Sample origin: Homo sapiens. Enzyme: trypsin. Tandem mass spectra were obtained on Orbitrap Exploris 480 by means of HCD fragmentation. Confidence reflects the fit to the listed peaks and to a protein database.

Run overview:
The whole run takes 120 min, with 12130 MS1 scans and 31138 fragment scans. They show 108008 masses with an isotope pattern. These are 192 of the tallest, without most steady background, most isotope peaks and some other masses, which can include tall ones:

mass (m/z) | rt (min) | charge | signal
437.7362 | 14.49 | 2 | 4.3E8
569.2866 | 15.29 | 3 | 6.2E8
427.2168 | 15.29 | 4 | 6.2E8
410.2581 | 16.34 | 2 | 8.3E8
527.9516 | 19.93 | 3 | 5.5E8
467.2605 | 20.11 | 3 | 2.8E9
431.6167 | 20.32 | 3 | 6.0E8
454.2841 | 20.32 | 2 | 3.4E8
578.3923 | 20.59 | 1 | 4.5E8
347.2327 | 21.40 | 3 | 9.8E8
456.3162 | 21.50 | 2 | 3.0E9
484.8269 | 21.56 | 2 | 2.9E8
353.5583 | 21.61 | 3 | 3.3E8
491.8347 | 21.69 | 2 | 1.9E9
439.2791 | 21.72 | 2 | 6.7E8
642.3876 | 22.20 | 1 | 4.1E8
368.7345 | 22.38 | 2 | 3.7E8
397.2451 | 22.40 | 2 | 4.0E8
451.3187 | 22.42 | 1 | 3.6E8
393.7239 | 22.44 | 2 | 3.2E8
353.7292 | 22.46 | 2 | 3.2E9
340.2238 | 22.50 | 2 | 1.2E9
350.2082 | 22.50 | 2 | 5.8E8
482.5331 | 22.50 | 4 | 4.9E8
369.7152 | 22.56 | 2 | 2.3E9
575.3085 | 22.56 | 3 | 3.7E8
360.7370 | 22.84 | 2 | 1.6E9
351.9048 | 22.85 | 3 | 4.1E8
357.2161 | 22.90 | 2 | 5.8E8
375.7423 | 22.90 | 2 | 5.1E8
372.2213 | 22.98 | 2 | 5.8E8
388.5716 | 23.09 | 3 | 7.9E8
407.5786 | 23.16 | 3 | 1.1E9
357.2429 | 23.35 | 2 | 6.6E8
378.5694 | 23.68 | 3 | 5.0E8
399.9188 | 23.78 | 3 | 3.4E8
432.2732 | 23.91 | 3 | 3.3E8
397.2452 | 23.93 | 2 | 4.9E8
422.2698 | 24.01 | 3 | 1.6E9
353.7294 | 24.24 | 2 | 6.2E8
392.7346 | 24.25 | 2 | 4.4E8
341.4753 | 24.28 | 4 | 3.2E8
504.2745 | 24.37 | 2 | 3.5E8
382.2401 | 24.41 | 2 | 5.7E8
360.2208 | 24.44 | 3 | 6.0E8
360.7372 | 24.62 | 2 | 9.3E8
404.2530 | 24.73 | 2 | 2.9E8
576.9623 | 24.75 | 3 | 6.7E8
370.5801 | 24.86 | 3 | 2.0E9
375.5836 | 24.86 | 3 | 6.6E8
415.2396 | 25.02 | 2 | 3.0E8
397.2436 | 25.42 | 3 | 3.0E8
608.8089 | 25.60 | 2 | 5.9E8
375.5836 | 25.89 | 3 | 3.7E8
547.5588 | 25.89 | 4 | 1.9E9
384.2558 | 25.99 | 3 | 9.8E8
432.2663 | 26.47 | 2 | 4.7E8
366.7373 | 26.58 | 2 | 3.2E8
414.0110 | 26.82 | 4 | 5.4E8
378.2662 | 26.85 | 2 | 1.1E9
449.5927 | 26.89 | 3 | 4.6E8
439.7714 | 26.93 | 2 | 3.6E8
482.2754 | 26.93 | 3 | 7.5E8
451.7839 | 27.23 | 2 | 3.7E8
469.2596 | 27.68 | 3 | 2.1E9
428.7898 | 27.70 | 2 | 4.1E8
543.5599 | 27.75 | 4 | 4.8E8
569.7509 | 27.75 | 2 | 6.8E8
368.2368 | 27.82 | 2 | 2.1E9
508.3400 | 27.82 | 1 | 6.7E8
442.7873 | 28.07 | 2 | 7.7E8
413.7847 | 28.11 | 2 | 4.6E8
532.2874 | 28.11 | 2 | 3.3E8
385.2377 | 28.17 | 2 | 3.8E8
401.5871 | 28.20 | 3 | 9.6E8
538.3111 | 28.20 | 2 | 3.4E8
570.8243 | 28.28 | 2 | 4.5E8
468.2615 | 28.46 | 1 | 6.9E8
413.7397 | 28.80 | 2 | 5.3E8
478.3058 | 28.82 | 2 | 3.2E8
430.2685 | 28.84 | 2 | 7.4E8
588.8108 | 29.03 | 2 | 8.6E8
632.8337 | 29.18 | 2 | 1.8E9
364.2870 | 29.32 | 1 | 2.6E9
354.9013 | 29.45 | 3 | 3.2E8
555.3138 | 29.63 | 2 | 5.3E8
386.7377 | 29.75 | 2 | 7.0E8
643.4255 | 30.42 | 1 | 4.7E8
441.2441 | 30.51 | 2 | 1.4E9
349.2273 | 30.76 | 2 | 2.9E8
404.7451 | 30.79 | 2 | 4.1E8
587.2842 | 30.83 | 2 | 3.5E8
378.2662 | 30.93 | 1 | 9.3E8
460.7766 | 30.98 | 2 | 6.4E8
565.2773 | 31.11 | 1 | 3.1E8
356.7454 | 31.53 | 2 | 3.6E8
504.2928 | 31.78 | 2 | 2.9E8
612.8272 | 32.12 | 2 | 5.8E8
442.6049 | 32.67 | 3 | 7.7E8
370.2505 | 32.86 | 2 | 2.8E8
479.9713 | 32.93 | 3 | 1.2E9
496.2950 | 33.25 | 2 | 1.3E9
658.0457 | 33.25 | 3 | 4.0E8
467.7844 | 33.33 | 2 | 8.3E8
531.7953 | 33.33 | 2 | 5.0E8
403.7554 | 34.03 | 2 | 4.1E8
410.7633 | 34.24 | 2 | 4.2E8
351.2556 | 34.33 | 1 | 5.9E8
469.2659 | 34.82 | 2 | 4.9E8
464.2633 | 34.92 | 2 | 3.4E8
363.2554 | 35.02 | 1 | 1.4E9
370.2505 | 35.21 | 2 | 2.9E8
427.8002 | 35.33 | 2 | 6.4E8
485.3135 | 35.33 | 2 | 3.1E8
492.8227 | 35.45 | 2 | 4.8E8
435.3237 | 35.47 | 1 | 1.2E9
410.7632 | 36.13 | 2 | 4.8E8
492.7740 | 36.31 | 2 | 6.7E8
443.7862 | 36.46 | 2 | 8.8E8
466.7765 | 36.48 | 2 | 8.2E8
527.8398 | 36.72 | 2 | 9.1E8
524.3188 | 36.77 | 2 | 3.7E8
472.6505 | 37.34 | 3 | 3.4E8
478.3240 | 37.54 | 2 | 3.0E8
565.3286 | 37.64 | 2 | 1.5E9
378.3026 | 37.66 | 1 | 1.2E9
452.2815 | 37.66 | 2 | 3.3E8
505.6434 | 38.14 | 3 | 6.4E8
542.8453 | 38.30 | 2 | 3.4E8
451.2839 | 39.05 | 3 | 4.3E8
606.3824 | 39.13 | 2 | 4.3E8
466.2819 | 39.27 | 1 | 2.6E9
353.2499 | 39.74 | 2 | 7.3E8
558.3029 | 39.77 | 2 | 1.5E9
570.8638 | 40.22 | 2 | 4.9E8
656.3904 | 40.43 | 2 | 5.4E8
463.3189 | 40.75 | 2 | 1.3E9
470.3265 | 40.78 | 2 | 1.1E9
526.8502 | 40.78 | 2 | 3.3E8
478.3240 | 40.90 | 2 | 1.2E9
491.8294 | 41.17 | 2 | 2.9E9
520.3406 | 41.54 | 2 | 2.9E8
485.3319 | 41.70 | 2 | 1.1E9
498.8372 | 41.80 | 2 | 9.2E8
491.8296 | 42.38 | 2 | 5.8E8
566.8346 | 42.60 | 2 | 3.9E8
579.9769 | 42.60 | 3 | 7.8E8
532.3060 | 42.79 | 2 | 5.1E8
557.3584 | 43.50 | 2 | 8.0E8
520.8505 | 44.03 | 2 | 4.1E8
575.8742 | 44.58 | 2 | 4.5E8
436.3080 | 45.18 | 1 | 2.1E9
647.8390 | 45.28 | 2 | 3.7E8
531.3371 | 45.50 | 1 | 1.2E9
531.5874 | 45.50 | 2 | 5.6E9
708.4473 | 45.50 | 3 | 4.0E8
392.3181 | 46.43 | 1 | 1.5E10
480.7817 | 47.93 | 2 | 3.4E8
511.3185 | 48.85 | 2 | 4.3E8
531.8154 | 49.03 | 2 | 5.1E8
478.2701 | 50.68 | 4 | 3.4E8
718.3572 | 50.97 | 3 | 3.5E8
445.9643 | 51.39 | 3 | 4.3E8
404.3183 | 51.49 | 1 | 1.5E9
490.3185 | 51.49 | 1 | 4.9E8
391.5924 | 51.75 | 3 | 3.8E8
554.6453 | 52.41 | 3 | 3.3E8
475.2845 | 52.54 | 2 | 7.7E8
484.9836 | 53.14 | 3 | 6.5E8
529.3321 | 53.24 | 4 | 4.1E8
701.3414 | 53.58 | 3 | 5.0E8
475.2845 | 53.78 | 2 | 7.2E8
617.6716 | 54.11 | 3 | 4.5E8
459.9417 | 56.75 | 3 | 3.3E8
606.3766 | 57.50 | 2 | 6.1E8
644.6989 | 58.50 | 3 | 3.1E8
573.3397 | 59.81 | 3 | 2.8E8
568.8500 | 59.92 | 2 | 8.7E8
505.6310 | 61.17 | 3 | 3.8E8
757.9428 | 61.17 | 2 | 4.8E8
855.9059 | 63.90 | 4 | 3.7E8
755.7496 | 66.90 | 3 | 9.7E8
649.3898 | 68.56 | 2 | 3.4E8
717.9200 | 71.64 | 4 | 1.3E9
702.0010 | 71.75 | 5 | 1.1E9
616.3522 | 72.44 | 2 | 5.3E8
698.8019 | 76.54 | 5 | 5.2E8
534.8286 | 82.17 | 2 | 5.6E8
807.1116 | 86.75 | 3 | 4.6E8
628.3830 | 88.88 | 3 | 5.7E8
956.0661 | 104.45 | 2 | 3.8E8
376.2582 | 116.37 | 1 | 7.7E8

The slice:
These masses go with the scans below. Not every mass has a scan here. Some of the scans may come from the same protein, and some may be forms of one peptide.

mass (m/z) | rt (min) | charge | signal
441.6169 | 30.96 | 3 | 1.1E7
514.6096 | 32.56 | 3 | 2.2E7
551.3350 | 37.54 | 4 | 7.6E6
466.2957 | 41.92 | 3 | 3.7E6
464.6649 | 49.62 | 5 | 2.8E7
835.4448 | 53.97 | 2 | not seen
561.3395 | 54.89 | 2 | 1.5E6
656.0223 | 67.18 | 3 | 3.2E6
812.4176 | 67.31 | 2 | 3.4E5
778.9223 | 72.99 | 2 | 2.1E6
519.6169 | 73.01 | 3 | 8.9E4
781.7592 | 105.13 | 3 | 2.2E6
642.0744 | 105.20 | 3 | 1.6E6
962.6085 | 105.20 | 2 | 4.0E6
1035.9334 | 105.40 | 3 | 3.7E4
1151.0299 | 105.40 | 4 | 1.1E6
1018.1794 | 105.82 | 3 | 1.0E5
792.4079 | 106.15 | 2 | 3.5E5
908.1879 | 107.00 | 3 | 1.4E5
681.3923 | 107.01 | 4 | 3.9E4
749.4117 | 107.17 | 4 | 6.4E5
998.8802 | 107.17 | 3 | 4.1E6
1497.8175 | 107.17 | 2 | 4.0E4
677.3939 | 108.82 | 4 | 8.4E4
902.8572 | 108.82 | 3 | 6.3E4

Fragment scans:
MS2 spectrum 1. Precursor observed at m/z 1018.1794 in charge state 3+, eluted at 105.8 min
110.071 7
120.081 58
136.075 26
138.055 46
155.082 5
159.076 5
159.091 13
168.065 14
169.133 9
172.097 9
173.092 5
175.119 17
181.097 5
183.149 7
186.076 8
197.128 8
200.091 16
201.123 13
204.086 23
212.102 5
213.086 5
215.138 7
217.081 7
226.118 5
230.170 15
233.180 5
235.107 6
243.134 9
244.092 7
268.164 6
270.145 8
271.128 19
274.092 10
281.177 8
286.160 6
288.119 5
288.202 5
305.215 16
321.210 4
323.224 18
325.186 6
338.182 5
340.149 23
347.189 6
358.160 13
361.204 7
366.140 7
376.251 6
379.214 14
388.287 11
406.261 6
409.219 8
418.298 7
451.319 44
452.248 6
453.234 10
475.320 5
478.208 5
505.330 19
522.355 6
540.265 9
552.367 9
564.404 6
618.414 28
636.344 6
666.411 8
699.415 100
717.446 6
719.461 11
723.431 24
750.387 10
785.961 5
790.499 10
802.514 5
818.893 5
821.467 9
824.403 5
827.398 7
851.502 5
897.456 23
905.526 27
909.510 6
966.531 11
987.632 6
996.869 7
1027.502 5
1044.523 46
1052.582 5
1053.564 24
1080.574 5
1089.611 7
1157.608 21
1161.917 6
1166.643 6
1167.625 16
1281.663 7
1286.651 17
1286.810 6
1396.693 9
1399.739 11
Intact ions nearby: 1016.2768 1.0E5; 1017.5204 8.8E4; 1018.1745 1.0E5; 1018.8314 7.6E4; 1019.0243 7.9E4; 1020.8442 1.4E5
Annotation:
175.119  y1
338.182  y2
409.219  y3
636.344  y5
750.387  y6
897.456  y7
1044.523  y8
1157.608  y9
1286.651  y10
1399.739  y11
406.261  b1
505.330  b2
618.414  b3
719.461  b4
790.499  b5
905.526  b6
1167.625  b8
1281.663  b9
1396.693  b10
1027.502  y8-NH3
288.119  int TAD
120.081  immonium F
136.075  immonium Y
305.215  cleaved tag
Candidate: (tmtpro)-TVITADFDNDQELEIFFNNIAYR - 0.99
Protein: Cartilage acidic protein 1 (CRTAC1, Q9NQ79)

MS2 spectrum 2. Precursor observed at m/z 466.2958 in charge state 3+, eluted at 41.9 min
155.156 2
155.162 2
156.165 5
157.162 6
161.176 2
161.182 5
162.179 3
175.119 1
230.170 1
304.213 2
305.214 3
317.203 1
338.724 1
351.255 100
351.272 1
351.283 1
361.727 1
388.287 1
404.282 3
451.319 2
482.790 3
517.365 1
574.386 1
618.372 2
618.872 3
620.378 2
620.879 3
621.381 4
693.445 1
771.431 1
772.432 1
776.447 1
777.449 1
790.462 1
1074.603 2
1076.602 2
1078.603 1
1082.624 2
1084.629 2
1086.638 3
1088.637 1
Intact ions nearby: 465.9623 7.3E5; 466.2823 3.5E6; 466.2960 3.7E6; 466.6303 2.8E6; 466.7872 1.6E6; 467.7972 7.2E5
Annotation:
451.319  y1
304.213  y2++
361.727  y3++
404.282  b1
517.365  b2
574.386  b3
790.462  b5
305.214  cleaved tag
Candidate: (tmtpro)-VIGTN(deam)RK(tmtpro) - 0.90
Protein: Transforming growth factor-beta-induced protein ig-h3 (TGFBI, Q15582)

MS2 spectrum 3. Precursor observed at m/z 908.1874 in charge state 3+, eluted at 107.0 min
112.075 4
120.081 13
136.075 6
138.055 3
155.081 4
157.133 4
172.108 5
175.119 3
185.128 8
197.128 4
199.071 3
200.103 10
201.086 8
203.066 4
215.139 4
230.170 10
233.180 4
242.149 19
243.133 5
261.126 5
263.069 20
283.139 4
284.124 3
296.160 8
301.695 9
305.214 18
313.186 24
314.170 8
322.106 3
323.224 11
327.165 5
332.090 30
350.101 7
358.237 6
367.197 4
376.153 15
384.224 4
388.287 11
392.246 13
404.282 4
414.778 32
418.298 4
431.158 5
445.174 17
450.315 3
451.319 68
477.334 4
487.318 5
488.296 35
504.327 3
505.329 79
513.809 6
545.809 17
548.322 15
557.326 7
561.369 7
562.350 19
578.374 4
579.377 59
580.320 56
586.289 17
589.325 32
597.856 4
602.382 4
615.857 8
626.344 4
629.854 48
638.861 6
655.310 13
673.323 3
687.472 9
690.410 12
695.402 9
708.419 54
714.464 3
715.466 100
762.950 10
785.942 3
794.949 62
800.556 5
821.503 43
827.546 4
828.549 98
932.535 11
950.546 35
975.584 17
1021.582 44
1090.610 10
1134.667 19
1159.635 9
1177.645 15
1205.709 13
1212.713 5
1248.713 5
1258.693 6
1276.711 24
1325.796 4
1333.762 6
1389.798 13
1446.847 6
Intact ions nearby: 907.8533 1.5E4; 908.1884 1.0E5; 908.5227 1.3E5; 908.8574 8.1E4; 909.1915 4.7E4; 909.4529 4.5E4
Annotation:
451.319  y1
579.377  y2
708.419  y3
821.503  y4
950.546  y5
1021.582  y6
1134.667  y7
1205.709  y8
1333.762  y9
1446.847  y10
392.246  b1
505.329  b2
602.382  b3
715.466  b4
828.549  b5
975.584  b6
1090.610  b7
1177.645  b8
1276.711  b9
1389.798  b10
561.369  y2-H2O
562.350  y2-NH3
690.410  y3-H2O
932.535  y5-H2O
487.318  b2-H2O
1159.635  b8-H2O
1212.713  b9-CH4SO
1258.693  b9-H2O
1325.796  b10-CH4SO
477.334  a2
687.472  a4
800.556  a5
1248.713  a9
157.133  int AL-CO
172.108  int QA-CO
185.128  int AL
200.103  int QA
201.086  int AE
203.066  int DS
215.139  int EL-CO
242.149  int IQ
243.133  int EL
261.126  int LM(ox)
263.069  int M(ox)D
296.160  int LAE-H2O
313.186  int IQA
314.170  int LAE
332.090  int M(ox)DS-H2O
350.101  int M(ox)DS
376.153  int LM(ox)D
384.224  int QALA
586.289  int PLLM(ox)D
673.323  int PLLM(ox)DS
305.214  cleaved tag
Candidate: (tmtpro)-SLPLLM(ox)DSVIQALAELEQK(tmtpro) - 0.99
Protein: N-acetylmuramoyl-L-alanine amidase (PGLYRP2, Q96PD5)

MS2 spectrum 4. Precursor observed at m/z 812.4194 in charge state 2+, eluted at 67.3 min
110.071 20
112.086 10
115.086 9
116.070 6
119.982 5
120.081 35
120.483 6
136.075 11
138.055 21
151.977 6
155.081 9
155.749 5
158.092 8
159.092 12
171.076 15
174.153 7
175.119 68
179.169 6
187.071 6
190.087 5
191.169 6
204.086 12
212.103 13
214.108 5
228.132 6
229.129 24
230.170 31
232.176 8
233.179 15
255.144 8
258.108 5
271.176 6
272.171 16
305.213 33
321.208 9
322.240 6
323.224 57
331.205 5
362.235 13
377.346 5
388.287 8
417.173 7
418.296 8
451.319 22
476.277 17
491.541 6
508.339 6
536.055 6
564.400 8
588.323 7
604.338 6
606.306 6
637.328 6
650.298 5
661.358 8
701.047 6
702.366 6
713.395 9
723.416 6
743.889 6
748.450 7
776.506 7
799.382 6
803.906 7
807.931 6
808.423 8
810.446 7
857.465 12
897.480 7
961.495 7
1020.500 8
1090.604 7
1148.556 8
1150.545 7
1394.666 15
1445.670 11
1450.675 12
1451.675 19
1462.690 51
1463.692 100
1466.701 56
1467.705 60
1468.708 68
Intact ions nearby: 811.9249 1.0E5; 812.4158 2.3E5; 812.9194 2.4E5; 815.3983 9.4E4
Annotation:
175.119  y1
588.323  y4
702.366  y5
1020.500  y8
1148.556  y9
362.235  b1
476.277  b2
604.338  b3
661.358  b4
808.423  b5
1150.545  b8
158.092  y1-NH3
271.176  y2-NH3
799.382  y6-NH3
803.906  parent-NH3++
112.086  immonium R-NH3
120.081  immonium F
159.092  immonium W
305.213  cleaved tag
Candidate: (tmtpro)-GNQGFNNNWLR - 0.99
Protein: Cartilage acidic protein 1 (CRTAC1, Q9NQ79)

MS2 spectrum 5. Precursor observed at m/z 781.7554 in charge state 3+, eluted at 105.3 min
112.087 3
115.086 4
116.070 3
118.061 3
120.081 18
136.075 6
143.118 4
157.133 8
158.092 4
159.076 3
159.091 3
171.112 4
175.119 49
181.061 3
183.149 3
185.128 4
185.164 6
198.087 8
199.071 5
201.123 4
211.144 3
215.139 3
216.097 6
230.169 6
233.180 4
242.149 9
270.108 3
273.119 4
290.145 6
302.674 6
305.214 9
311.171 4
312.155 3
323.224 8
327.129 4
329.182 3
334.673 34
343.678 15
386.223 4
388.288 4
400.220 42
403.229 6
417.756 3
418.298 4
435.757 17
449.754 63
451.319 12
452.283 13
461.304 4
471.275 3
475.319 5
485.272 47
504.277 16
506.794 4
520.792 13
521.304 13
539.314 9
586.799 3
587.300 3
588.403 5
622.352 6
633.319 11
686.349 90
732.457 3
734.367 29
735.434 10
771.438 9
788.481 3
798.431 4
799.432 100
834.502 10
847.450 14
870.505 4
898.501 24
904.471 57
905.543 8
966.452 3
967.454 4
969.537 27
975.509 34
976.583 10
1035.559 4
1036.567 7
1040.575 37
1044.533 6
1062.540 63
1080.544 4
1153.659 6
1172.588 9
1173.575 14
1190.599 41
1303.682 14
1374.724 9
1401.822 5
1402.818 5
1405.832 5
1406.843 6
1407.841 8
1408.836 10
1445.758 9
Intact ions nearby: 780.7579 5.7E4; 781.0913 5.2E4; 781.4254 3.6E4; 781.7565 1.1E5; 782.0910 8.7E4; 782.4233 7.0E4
Annotation:
175.119  y1
290.145  y2
403.229  y3
504.277  y4
633.319  y5
734.367  y6
847.450  y7
904.471  y8
975.509  y9
1062.540  y10
1190.599  y11
1303.682  y12
1374.724  y13
1445.758  y14
452.283  b1
539.314  b2
686.349  b3
799.432  b4
898.501  b5
969.537  b6
1040.575  b7
1153.659  b8
158.092  y1-NH3
273.119  y2-NH3
1044.533  y10-H2O
1172.588  y11-H2O
1173.575  y11-NH3
586.799  y11-H2O++
521.304  b2-H2O
622.352  b3-CH4SO
735.434  b4-CH4SO
834.502  b5-CH4SO
905.543  b6-CH4SO
976.583  b7-CH4SO
771.438  a4
870.505  a5
143.118  int VA-CO
157.133  int AI-CO
159.076  int SA
171.112  int VA
185.128  int AI
198.087  int QS-H2O
215.139  int LT
216.097  int QS
242.149  int IQ
311.171  int IQS-H2O
329.182  int IQS
400.220  int AIQS
112.087  immonium R-NH3
120.081  immonium F
305.214  cleaved tag
587.300  y11-H2O++ iso1
Candidate: (tmtpro)-FSM(ox)LVAAIQSAGLTETLN(deam)R - 0.99
Protein: Transforming growth factor-beta-induced protein ig-h3 (TGFBI, Q15582)

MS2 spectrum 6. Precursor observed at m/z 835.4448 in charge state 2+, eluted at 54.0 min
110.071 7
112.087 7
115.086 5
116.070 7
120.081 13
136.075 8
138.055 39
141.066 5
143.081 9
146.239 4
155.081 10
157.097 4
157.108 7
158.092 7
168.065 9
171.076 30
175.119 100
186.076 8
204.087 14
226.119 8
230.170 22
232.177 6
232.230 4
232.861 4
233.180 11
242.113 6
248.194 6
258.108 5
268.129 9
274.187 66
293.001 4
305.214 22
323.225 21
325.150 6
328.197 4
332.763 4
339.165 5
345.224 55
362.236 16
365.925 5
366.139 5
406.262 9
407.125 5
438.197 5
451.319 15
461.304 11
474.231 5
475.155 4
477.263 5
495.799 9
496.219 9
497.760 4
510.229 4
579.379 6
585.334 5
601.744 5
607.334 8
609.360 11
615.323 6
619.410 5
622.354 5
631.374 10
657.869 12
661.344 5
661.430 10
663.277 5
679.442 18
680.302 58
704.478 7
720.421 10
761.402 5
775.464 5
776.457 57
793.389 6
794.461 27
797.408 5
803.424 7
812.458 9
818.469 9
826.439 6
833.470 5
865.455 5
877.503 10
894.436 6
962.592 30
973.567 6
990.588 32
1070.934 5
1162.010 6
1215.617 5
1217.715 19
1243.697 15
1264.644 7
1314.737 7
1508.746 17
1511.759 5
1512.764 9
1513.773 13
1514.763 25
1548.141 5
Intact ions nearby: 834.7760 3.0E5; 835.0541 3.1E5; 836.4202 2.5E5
Annotation:
175.119  y1
274.187  y2
345.224  y3
496.219  y4
680.302  y6
793.389  y7
894.436  y8
406.262  b1
661.430  b3
776.457  b4
877.503  b5
990.588  b6
495.799  b6++
157.108  y1-H2O
158.092  y1-NH3
328.197  y3-NH3
663.277  y6-NH3
973.567  b6-NH3
962.592  a6
826.439  parent-H2O++
407.125  int PSC(triox)A
112.087  immonium R-NH3
305.214  cleaved tag
Candidate: (tmtpro)-TVRDTLPSC(triox)AVR - 0.90
Protein: N-acetylmuramoyl-L-alanine amidase (PGLYRP2, Q96PD5)

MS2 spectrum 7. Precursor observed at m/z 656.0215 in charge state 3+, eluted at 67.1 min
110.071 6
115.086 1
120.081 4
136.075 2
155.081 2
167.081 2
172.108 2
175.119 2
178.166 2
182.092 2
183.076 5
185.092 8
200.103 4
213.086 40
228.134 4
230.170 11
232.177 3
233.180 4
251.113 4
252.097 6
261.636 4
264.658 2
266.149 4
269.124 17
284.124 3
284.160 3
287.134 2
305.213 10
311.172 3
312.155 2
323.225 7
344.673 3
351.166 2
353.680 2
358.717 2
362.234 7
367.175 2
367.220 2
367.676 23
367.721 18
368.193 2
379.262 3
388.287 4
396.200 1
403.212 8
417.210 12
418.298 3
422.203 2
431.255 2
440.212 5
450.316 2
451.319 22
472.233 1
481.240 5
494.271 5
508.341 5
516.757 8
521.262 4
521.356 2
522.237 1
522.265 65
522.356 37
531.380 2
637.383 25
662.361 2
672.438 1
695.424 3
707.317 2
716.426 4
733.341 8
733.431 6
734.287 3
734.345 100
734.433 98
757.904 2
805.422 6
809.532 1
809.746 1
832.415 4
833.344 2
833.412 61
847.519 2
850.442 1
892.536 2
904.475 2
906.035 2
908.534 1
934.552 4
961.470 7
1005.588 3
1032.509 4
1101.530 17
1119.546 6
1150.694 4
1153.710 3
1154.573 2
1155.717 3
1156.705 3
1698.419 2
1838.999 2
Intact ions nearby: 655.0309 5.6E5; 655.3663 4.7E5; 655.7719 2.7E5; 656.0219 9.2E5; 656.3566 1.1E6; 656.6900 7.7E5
Annotation:
451.319  y1
522.356  y2
637.383  y3
734.433  y4
367.721  y4++
847.519  y5
934.552  y6
1005.588  y7
362.234  b1
522.265  b2
734.345  b4
833.412  b5
961.470  b6
1032.509  b7
1119.546  b8
716.426  y4-H2O
358.717  y4-H2O++
1101.530  b8-H2O
494.271  a2
805.422  a5
172.108  int QA-CO
185.092  int PD-CO
200.103  int QA
213.086  int PD
228.134  int VQ
269.124  int QAS-H2O
284.124  int PDA
287.134  int QAS
312.155  int PDV
440.212  int PDVQ
305.213  cleaved tag
Candidate: (tmtpro)-GC(cam)PDVQASLPDAK(tmtpro) - 0.99
Protein: N-acetylmuramoyl-L-alanine amidase (PGLYRP2, Q96PD5)

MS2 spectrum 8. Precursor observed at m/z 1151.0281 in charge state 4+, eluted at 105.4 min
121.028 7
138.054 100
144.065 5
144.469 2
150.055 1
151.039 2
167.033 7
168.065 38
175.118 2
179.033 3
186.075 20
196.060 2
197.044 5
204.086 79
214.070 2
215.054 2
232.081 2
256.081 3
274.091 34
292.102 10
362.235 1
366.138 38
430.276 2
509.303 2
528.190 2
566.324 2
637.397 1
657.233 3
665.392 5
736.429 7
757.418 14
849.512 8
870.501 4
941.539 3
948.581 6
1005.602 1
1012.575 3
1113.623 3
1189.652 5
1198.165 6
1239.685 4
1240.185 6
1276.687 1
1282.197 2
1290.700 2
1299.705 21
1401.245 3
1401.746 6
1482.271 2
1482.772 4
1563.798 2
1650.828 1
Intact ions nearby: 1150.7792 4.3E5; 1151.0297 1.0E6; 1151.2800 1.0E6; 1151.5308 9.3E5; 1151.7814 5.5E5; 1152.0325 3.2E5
Annotation:
175.118  y1
430.276  y4
757.418  y7
870.501  y8
941.539  y9
1012.575  y10
1113.623  y11
1276.687  y12
362.235  b1
509.303  b2
566.324  b3
665.392  b4
736.429  b5
849.512  b6
948.581  b7
1005.602  b8
637.397  a4
138.054  ox HexNAc fragment
144.065  ox HexNAc fragment
168.065  ox HexNAc-2H2O
186.075  ox HexNAc-H2O
204.086  ox HexNAc
274.091  ox NeuAc-H2O
292.102  ox NeuAc
366.138  ox HexHexNAc
528.190  ox Hex2HexNAc
657.233  ox HexHexNAcNeuAc
1198.165  Y0++
1299.705  Y1++
1401.245  Y2++
1482.271  Y3++
1401.746  Y2++ iso1
1482.772  Y3++ iso1
Candidate: (tmtpro)-GFGVAIVGN(HexNAc4Hex5NeuAc2)YTAALPTEAALR via the M+1 peak - 0.90
Protein: N-acetylmuramoyl-L-alanine amidase (PGLYRP2, Q96PD5)

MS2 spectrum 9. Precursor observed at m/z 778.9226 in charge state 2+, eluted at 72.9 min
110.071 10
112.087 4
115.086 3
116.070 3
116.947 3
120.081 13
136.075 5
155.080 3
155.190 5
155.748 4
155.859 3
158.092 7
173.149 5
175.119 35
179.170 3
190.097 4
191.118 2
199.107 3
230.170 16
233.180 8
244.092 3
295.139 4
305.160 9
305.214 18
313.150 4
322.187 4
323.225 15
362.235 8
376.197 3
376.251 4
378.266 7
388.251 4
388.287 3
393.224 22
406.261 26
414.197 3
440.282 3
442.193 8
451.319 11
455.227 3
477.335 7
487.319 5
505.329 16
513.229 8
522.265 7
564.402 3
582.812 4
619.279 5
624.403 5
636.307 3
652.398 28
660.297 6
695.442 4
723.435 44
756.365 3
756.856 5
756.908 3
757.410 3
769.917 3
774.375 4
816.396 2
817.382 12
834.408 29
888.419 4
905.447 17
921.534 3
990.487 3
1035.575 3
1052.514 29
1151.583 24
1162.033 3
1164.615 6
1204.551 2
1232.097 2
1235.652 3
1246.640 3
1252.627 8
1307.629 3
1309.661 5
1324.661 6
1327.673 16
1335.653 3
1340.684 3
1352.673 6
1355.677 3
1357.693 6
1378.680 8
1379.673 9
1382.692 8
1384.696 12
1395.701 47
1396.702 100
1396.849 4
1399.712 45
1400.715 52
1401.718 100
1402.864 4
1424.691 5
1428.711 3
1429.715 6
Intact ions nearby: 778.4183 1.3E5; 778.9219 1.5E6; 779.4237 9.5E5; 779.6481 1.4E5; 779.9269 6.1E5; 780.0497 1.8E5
Annotation:
175.119  y1
322.187  y2
393.224  y3
522.265  y4
636.307  y5
834.408  y7
905.447  y8
1052.514  y9
1151.583  y10
406.261  b1
505.329  b2
652.398  b3
723.435  b4
921.534  b6
1035.575  b7
1164.615  b8
1235.652  b9
158.092  y1-NH3
305.160  y2-NH3
376.197  y3-NH3
619.279  y5-NH3
816.396  y7-H2O
817.382  y7-NH3
888.419  y8-NH3
487.319  b2-H2O
378.266  a1
477.335  a2
624.403  a3
695.442  a4
769.917  parent-H2O++
295.139  int PTN-H2O
313.150  int PTN
442.193  int PTNE
513.229  int PTNEA
660.297  int PTNEAF
112.087  immonium R-NH3
120.081  immonium F
305.214  cleaved tag
Candidate: (tmtpro)-TVFAPTNEAFR - 0.99
Protein: Transforming growth factor-beta-induced protein ig-h3 (TGFBI, Q15582)

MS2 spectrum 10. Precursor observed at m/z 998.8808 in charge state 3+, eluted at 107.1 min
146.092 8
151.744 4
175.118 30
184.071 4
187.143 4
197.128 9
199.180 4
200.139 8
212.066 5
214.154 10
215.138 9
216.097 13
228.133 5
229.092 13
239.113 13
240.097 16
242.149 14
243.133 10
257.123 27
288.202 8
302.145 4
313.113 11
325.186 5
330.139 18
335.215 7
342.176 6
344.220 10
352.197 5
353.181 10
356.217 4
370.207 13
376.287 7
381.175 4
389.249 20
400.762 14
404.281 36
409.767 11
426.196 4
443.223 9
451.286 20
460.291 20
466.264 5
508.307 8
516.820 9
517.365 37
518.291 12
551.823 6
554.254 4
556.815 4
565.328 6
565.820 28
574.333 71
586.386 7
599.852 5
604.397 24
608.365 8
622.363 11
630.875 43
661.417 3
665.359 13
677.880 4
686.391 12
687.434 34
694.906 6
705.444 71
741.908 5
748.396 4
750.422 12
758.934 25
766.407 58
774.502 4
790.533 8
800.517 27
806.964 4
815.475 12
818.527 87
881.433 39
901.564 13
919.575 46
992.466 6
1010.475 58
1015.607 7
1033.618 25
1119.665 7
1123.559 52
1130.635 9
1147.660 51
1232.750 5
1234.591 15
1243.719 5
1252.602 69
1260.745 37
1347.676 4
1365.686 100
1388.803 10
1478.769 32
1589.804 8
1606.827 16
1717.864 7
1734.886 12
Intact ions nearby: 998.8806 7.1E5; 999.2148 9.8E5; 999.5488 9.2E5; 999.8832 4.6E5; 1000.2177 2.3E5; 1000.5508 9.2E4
Annotation:
175.118  y1
288.202  y2
389.249  y3
518.291  y4
665.359  y5
766.407  y6
881.433  y7
1010.475  y8
1123.559  y9
1252.602  y10
1365.686  y11
1478.769  y12
1606.827  y13
1734.886  y14
404.281  b1
517.365  b2
604.397  b3
705.444  b4
818.527  b5
919.575  b6
1033.618  b7
1147.660  b8
1260.745  b9
1388.803  b10
748.396  y6-H2O
992.466  y8-H2O
1234.591  y10-H2O
1347.676  y11-H2O
1589.804  y13-NH3
1717.864  y14-NH3
586.386  b3-H2O
687.434  b4-H2O
800.517  b5-H2O
901.564  b6-H2O
1015.607  b7-H2O
1130.635  b8-NH3
1243.719  b9-NH3
376.287  a1
790.533  a5
1119.665  a8
1232.750  a9
187.143  int TI-CO
197.128  int TI-H2O
200.139  int NI-CO
214.154  int IQ-CO
215.138  int TI
216.097  int TN
228.133  int NI
229.092  int NN
242.149  int IQ
243.133  int IE
257.123  int QQ
330.139  int TNN
342.176  int NNI
356.217  int IIE
370.207  int IQQ
443.223  int ITNN
Candidate: (tmtpro)-VISTITNNIQQIIEIEDTFETLR - 0.99
Protein: Transforming growth factor-beta-induced protein ig-h3 (TGFBI, Q15582)

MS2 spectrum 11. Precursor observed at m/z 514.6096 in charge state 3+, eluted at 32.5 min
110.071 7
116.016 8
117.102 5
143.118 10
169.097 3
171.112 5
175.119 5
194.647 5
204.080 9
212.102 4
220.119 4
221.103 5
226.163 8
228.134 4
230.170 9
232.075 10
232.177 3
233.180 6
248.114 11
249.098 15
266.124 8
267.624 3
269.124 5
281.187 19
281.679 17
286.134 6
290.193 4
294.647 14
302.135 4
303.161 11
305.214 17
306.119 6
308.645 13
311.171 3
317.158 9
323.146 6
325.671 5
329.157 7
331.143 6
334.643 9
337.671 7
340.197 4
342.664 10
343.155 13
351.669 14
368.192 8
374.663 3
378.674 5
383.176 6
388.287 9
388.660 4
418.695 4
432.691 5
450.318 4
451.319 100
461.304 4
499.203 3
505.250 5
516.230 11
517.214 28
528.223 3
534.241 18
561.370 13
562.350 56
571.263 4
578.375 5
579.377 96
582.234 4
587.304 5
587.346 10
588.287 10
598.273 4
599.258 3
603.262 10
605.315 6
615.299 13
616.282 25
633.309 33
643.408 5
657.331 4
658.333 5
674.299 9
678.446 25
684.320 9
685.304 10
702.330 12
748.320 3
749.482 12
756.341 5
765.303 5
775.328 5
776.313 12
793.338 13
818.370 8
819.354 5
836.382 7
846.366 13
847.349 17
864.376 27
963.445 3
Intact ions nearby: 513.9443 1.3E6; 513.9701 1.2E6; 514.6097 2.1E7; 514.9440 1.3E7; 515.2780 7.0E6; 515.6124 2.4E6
Annotation:
451.319  y1
226.163  y1++
579.377  y2
290.193  y2++
678.446  y3
749.482  y4
266.124  b2
323.146  b3
534.241  b5
267.624  b5++
633.309  b6
317.158  b6++
793.338  b7
864.376  b8
432.691  b8++
963.445  b9
561.370  y2-H2O
562.350  y2-NH3
281.679  y2-NH3++
248.114  b2-H2O
249.098  b2-NH3
306.119  b3-NH3
516.230  b5-H2O
517.214  b5-NH3
615.299  b6-H2O
616.282  b6-NH3
308.645  b6-NH3++
775.328  b7-H2O
776.313  b7-NH3
388.660  b7-NH3++
846.366  b8-H2O
847.349  b8-NH3
605.315  a6
836.382  a8
143.118  int AV-CO
171.112  int AV
204.080  int C(cam)A-CO
212.102  int PN
228.134  int VQ
232.075  int C(cam)A
269.124  int GPN
311.171  int PNV
331.143  int VC(cam)A
368.192  int GPNV
110.071  immonium H
305.214  cleaved tag
Candidate: QHGPNVC(cam)AVQK(tmtpro) - 0.99
Protein: Transforming growth factor-beta-induced protein ig-h3 (TGFBI, Q15582)

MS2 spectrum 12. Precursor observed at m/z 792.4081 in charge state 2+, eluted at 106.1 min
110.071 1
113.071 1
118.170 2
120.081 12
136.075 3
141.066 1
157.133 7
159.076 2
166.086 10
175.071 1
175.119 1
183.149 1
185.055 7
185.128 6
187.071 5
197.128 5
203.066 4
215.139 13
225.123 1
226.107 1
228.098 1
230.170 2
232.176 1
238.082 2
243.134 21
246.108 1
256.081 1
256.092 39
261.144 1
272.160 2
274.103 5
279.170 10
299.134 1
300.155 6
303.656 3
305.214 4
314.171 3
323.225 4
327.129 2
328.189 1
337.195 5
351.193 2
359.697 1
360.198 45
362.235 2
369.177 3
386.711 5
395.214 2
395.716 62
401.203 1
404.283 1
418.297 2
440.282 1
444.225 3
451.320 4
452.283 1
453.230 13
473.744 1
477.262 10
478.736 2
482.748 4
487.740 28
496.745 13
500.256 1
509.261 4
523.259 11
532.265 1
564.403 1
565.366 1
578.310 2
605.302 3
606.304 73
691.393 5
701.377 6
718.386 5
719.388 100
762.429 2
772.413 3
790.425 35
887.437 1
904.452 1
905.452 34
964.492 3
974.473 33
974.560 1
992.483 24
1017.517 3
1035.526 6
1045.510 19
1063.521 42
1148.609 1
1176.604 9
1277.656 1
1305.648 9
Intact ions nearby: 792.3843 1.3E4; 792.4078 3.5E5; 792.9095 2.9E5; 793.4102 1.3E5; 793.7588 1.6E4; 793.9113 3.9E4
Annotation:
166.086  y1
279.170  y2
362.235  b1
477.262  b2
606.304  b3
719.388  b4
790.425  b5
905.452  b6
992.483  b7
1063.521  b8
1176.604  b9
1305.648  b10
701.377  b4-H2O
772.413  b5-H2O
887.437  b6-H2O
974.473  b7-H2O
1045.510  b8-H2O
578.310  a3
691.393  a4
762.429  a5
964.492  a7
1035.526  a8
1148.609  a9
1277.656  a10
141.066  int SA-H2O
157.133  int LA-CO
159.076  int SA
175.071  int DS-CO
185.055  int DS-H2O
185.128  int LA
187.071  int AD
203.066  int DS
215.139  int EL-CO
225.123  int EL-H2O
243.134  int EL
256.092  int ADS-H2O
272.160  int SAL
274.103  int ADS
300.155  int LAD
314.171  int ELA
401.203  int SALE
120.081  immonium F
305.214  cleaved tag
Candidate: (tmtpro)-GDELADSALEIF - 0.99
Protein: Transforming growth factor-beta-induced protein ig-h3 (TGFBI, Q15582)

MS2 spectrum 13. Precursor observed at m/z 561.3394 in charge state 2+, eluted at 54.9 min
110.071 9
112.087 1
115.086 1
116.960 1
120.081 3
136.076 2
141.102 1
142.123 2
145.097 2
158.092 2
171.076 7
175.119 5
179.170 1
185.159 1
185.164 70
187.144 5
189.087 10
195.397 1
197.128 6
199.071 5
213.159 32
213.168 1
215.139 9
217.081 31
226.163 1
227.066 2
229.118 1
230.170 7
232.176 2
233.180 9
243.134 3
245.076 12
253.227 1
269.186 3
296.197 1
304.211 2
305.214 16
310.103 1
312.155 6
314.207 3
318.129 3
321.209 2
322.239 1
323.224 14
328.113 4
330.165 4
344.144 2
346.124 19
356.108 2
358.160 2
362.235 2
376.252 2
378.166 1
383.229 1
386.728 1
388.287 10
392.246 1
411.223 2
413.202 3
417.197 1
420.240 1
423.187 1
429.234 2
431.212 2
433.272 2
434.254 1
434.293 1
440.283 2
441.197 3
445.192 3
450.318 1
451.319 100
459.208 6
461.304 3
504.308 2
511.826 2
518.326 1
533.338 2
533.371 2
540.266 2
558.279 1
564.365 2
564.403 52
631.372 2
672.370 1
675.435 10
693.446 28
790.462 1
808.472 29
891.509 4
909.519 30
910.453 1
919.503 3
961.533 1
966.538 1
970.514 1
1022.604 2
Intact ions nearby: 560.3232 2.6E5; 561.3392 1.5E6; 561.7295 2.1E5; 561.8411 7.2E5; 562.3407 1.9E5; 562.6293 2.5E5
Annotation:
451.319  y1
564.403  y2
693.446  y3
808.472  y4
909.519  y5
1022.604  y6
213.159  b2
314.207  b3
429.234  b4
558.279  b5
434.293  y1-NH3
675.435  y3-H2O
790.462  y4-H2O
891.509  y5-H2O
296.197  b3-H2O
411.223  b4-H2O
540.266  b5-H2O
185.164  a2
187.144  int LT-CO
189.087  int TD-CO
197.128  int LT-H2O
199.071  int TD-H2O
215.139  int LT
217.081  int TD
227.066  int DE-H2O
243.134  int EL
245.076  int DE
312.155  int LTD-H2O
328.113  int TDE-H2O
330.165  int LTD
346.124  int TDE
358.160  int DEL
459.208  int LTDE
305.214  cleaved tag
Candidate: VLTDELK(tmtpro) - 0.99
Protein: Transforming growth factor-beta-induced protein ig-h3 (TGFBI, Q15582)

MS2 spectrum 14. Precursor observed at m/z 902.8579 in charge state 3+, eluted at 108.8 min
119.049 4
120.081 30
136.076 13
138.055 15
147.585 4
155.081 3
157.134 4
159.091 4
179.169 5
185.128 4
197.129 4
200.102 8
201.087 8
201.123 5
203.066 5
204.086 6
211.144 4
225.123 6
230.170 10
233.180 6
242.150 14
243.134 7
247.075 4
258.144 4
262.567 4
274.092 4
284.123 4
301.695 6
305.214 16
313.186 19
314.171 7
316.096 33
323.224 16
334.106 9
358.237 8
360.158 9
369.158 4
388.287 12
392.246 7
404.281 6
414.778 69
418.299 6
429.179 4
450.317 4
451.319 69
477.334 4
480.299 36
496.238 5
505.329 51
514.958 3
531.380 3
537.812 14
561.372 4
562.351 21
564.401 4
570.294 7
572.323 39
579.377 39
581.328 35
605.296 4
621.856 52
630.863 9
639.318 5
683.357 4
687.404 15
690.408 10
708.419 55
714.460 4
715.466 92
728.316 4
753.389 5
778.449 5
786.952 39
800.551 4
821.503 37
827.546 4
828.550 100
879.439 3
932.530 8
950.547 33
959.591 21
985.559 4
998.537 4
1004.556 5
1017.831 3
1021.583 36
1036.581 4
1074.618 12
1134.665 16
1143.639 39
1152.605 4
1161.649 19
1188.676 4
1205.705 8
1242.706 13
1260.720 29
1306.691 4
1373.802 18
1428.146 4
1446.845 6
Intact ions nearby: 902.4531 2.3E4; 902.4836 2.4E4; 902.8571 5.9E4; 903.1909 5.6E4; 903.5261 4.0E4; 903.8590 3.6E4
Compared with scan 3, this peptide measures about 15.99 Da lighter. The peaks in common include scan 3's y2, y3, y4, y5, y6, y7, y8 and y10. Moved by the same mass: scan 3's b6 to 959.591, b7 to 1074.618, b8 to 1161.649, b9 to 1260.720, b10 to 1373.802.
Annotation:
451.319  y1
579.377  y2
708.419  y3
821.503  y4
950.547  y5
1021.583  y6
1134.665  y7
1205.705  y8
1446.845  y10
392.246  b1
505.329  b2
715.466  b4
828.550  b5
959.591  b6
1074.618  b7
1161.649  b8
1260.720  b9
1373.802  b10
562.351  y2-NH3
690.408  y3-H2O
932.530  y5-H2O
1004.556  y6-NH3
1188.676  y8-NH3
1143.639  b8-H2O
1242.706  b9-H2O
477.334  a2
800.551  a5
157.134  int AL-CO
185.128  int AL
200.102  int QA
201.087  int AE
203.066  int DS
211.144  int LP
225.123  int EL-H2O
242.150  int IQ
243.134  int EL
247.075  int MD
313.186  int IQA
314.171  int LAE
316.096  int MDS-H2O
334.106  int MDS
360.158  int LMD
570.294  int PLLMD
305.214  cleaved tag
Candidate: (tmtpro)-SLPLLMDSVIQALAELEQK(tmtpro) - 0.99
Protein: N-acetylmuramoyl-L-alanine amidase (PGLYRP2, Q96PD5)

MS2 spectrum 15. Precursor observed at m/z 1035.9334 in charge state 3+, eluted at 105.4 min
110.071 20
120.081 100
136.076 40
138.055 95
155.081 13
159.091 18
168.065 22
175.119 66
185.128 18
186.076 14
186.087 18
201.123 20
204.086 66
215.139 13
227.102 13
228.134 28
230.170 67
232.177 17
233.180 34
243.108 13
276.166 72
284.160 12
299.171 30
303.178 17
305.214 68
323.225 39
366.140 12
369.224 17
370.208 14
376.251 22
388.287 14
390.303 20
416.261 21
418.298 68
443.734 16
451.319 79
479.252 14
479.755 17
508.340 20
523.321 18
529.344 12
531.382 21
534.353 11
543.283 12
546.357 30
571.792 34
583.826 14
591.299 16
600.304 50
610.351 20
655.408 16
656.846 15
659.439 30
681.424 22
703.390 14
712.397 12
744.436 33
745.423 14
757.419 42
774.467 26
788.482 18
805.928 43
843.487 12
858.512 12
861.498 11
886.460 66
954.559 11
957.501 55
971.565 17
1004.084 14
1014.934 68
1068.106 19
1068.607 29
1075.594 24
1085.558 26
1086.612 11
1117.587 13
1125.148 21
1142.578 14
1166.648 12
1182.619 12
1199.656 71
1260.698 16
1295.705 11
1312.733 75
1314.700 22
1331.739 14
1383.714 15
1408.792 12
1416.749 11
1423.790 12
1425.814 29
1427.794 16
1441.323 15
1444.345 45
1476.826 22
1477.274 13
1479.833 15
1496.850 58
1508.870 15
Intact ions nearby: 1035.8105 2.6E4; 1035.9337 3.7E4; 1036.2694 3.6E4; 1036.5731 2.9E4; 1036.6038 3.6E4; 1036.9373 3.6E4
Annotation:
451.319  y1
745.423  y3
858.512  y4
418.298  b1
546.357  b2
659.439  b3
788.482  b4
1260.698  b8
1331.739  b9
1068.106  b13++
534.353  y2-CH4SO
681.424  y3-CH4SO
954.559  y5-NH3
1314.700  b9-NH3
1427.794  b10-NH3
390.303  a1
120.081  immonium F
305.214  cleaved tag
1068.607  b13++ iso1
Candidate: (tmtpro)-LQLETEIEALK(tmtpro)EELLFM(ox)K(tmtpro) - 0.99
Protein: Keratin, type I cytoskeletal 18 (KRT18, P05783) (or a close relative)
Probably co-isolated: (tmtpro)-RPGEPPLDLGSIPWLGYALDFGK(tmtpro), 3+, precursor 1036.25. Ions: y2 508.340, y3 655.408, b4 744.436, b8 1166.648, b11 1423.790

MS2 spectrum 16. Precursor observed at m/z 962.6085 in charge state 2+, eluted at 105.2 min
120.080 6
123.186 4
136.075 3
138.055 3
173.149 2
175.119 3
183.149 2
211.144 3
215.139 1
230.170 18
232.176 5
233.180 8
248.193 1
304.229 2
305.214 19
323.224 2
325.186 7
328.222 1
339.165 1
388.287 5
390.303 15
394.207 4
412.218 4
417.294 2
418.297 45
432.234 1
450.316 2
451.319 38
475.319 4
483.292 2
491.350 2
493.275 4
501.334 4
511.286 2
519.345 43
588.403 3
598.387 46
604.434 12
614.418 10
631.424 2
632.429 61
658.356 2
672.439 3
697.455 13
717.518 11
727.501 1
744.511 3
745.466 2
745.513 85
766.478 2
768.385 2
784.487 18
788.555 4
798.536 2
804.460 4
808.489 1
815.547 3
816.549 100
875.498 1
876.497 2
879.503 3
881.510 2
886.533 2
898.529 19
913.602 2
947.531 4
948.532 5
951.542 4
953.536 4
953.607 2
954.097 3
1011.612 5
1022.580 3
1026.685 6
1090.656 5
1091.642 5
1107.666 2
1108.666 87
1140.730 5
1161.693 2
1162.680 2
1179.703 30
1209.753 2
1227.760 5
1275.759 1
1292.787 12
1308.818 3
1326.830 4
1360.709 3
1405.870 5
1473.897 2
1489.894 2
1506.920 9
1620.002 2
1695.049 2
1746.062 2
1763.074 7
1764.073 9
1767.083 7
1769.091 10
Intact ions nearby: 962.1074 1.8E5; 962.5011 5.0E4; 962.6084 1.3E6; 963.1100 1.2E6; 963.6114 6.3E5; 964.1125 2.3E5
Annotation:
451.319  y1
598.387  y2
697.455  y3
784.487  y4
898.529  y5
1011.612  y6
1108.666  y7
1179.703  y8
1292.787  y9
1405.870  y10
1506.920  y11
418.297  b1
519.345  b2
632.429  b3
745.513  b4
816.549  b5
913.602  b6
1026.685  b7
1140.730  b8
1227.760  b9
1326.830  b10
1473.897  b11
766.478  y4-H2O
881.510  y5-NH3
1090.656  y7-H2O
1091.642  y7-NH3
1161.693  y8-H2O
1162.680  y8-NH3
1275.759  y9-NH3
1489.894  y11-NH3
501.334  b2-H2O
614.418  b3-H2O
727.501  b4-H2O
798.536  b5-H2O
1209.753  b9-H2O
1308.818  b10-H2O
390.303  a1
491.350  a2
604.434  a3
717.518  a4
788.555  a5
953.607  parent-H2O++
954.097  parent-NH3++
183.149  int PL-CO
211.144  int PL
215.139  int TL
325.186  int PLN
328.222  int TLL
412.218  int PLNS
511.286  int PLNSV
658.356  int PLNSVF
120.080  immonium F
305.214  cleaved tag
Candidate: (tmtpro)-LTLLAPLNSVFK(tmtpro) - 0.99
Protein: Transforming growth factor-beta-induced protein ig-h3 (TGFBI, Q15582)

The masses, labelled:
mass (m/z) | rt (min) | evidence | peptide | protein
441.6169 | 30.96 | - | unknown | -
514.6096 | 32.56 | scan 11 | QHGPNVC(cam)AVQK(tmtpro) | TGFBI
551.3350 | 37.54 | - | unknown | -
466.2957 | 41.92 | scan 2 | (tmtpro)-VIGTN(deam)RK(tmtpro) | TGFBI
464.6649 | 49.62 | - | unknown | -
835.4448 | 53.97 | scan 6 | (tmtpro)-TVRDTLPSC(triox)AVR | PGLYRP2
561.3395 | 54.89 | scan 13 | VLTDELK(tmtpro) | TGFBI
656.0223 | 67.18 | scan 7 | (tmtpro)-GC(cam)PDVQASLPDAK(tmtpro) | PGLYRP2
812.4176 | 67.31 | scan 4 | (tmtpro)-GNQGFNNNWLR | CRTAC1
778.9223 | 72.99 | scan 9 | (tmtpro)-TVFAPTNEAFR | TGFBI
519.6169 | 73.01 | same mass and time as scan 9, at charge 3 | (tmtpro)-TVFAPTNEAFR | TGFBI
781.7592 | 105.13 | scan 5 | (tmtpro)-FSM(ox)LVAAIQSAGLTETLN(deam)R | TGFBI
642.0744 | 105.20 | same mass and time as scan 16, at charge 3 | (tmtpro)-LTLLAPLNSVFK(tmtpro) | TGFBI
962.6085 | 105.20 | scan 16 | (tmtpro)-LTLLAPLNSVFK(tmtpro) | TGFBI
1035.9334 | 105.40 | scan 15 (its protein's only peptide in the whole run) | (tmtpro)-LQLETEIEALK(tmtpro)EELLFM(ox)K(tmtpro) | KRT18 (or a close relative) (rests on one peptide)
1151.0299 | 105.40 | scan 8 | (tmtpro)-GFGVAIVGN(HexNAc4Hex5NeuAc2)YTAALPTEAALR via the M+1 peak | PGLYRP2
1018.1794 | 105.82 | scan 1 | (tmtpro)-TVITADFDNDQELEIFFNNIAYR | CRTAC1
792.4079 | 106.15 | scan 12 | (tmtpro)-GDELADSALEIF | TGFBI
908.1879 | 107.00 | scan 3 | (tmtpro)-SLPLLM(ox)DSVIQALAELEQK(tmtpro) | PGLYRP2
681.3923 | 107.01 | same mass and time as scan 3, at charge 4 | (tmtpro)-SLPLLM(ox)DSVIQALAELEQK(tmtpro) | PGLYRP2
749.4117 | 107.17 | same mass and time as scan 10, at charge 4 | (tmtpro)-VISTITNNIQQIIEIEDTFETLR | TGFBI
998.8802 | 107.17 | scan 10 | (tmtpro)-VISTITNNIQQIIEIEDTFETLR | TGFBI
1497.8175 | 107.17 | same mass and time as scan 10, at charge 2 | (tmtpro)-VISTITNNIQQIIEIEDTFETLR | TGFBI
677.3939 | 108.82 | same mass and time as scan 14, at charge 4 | (tmtpro)-SLPLLMDSVIQALAELEQK(tmtpro) | PGLYRP2
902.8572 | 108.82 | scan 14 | (tmtpro)-SLPLLMDSVIQALAELEQK(tmtpro) | PGLYRP2

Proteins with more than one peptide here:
- Scans 1 and 4: 2 peptides of Cartilage acidic protein 1 (CRTAC1, Q9NQ79). These scans cover residues 347-369 and 437-447 of its 661 residues.
- Scans 2, 5, 9, 10, 11, 12, 13 and 16: 8 peptides of Transforming growth factor-beta-induced protein ig-h3 (TGFBI, Q15582). These scans cover residues 43-60, 180-186, 235-257, 410-421, 515-533, 538-548 and 643-654 of its 683 residues.
- Scans 3, 6, 7, 8 and 14: 4 peptides of N-acetylmuramoyl-L-alanine amidase (PGLYRP2, Q96PD5). These scans cover residues 22-40, 195-207 and 477-509 of its 576 residues.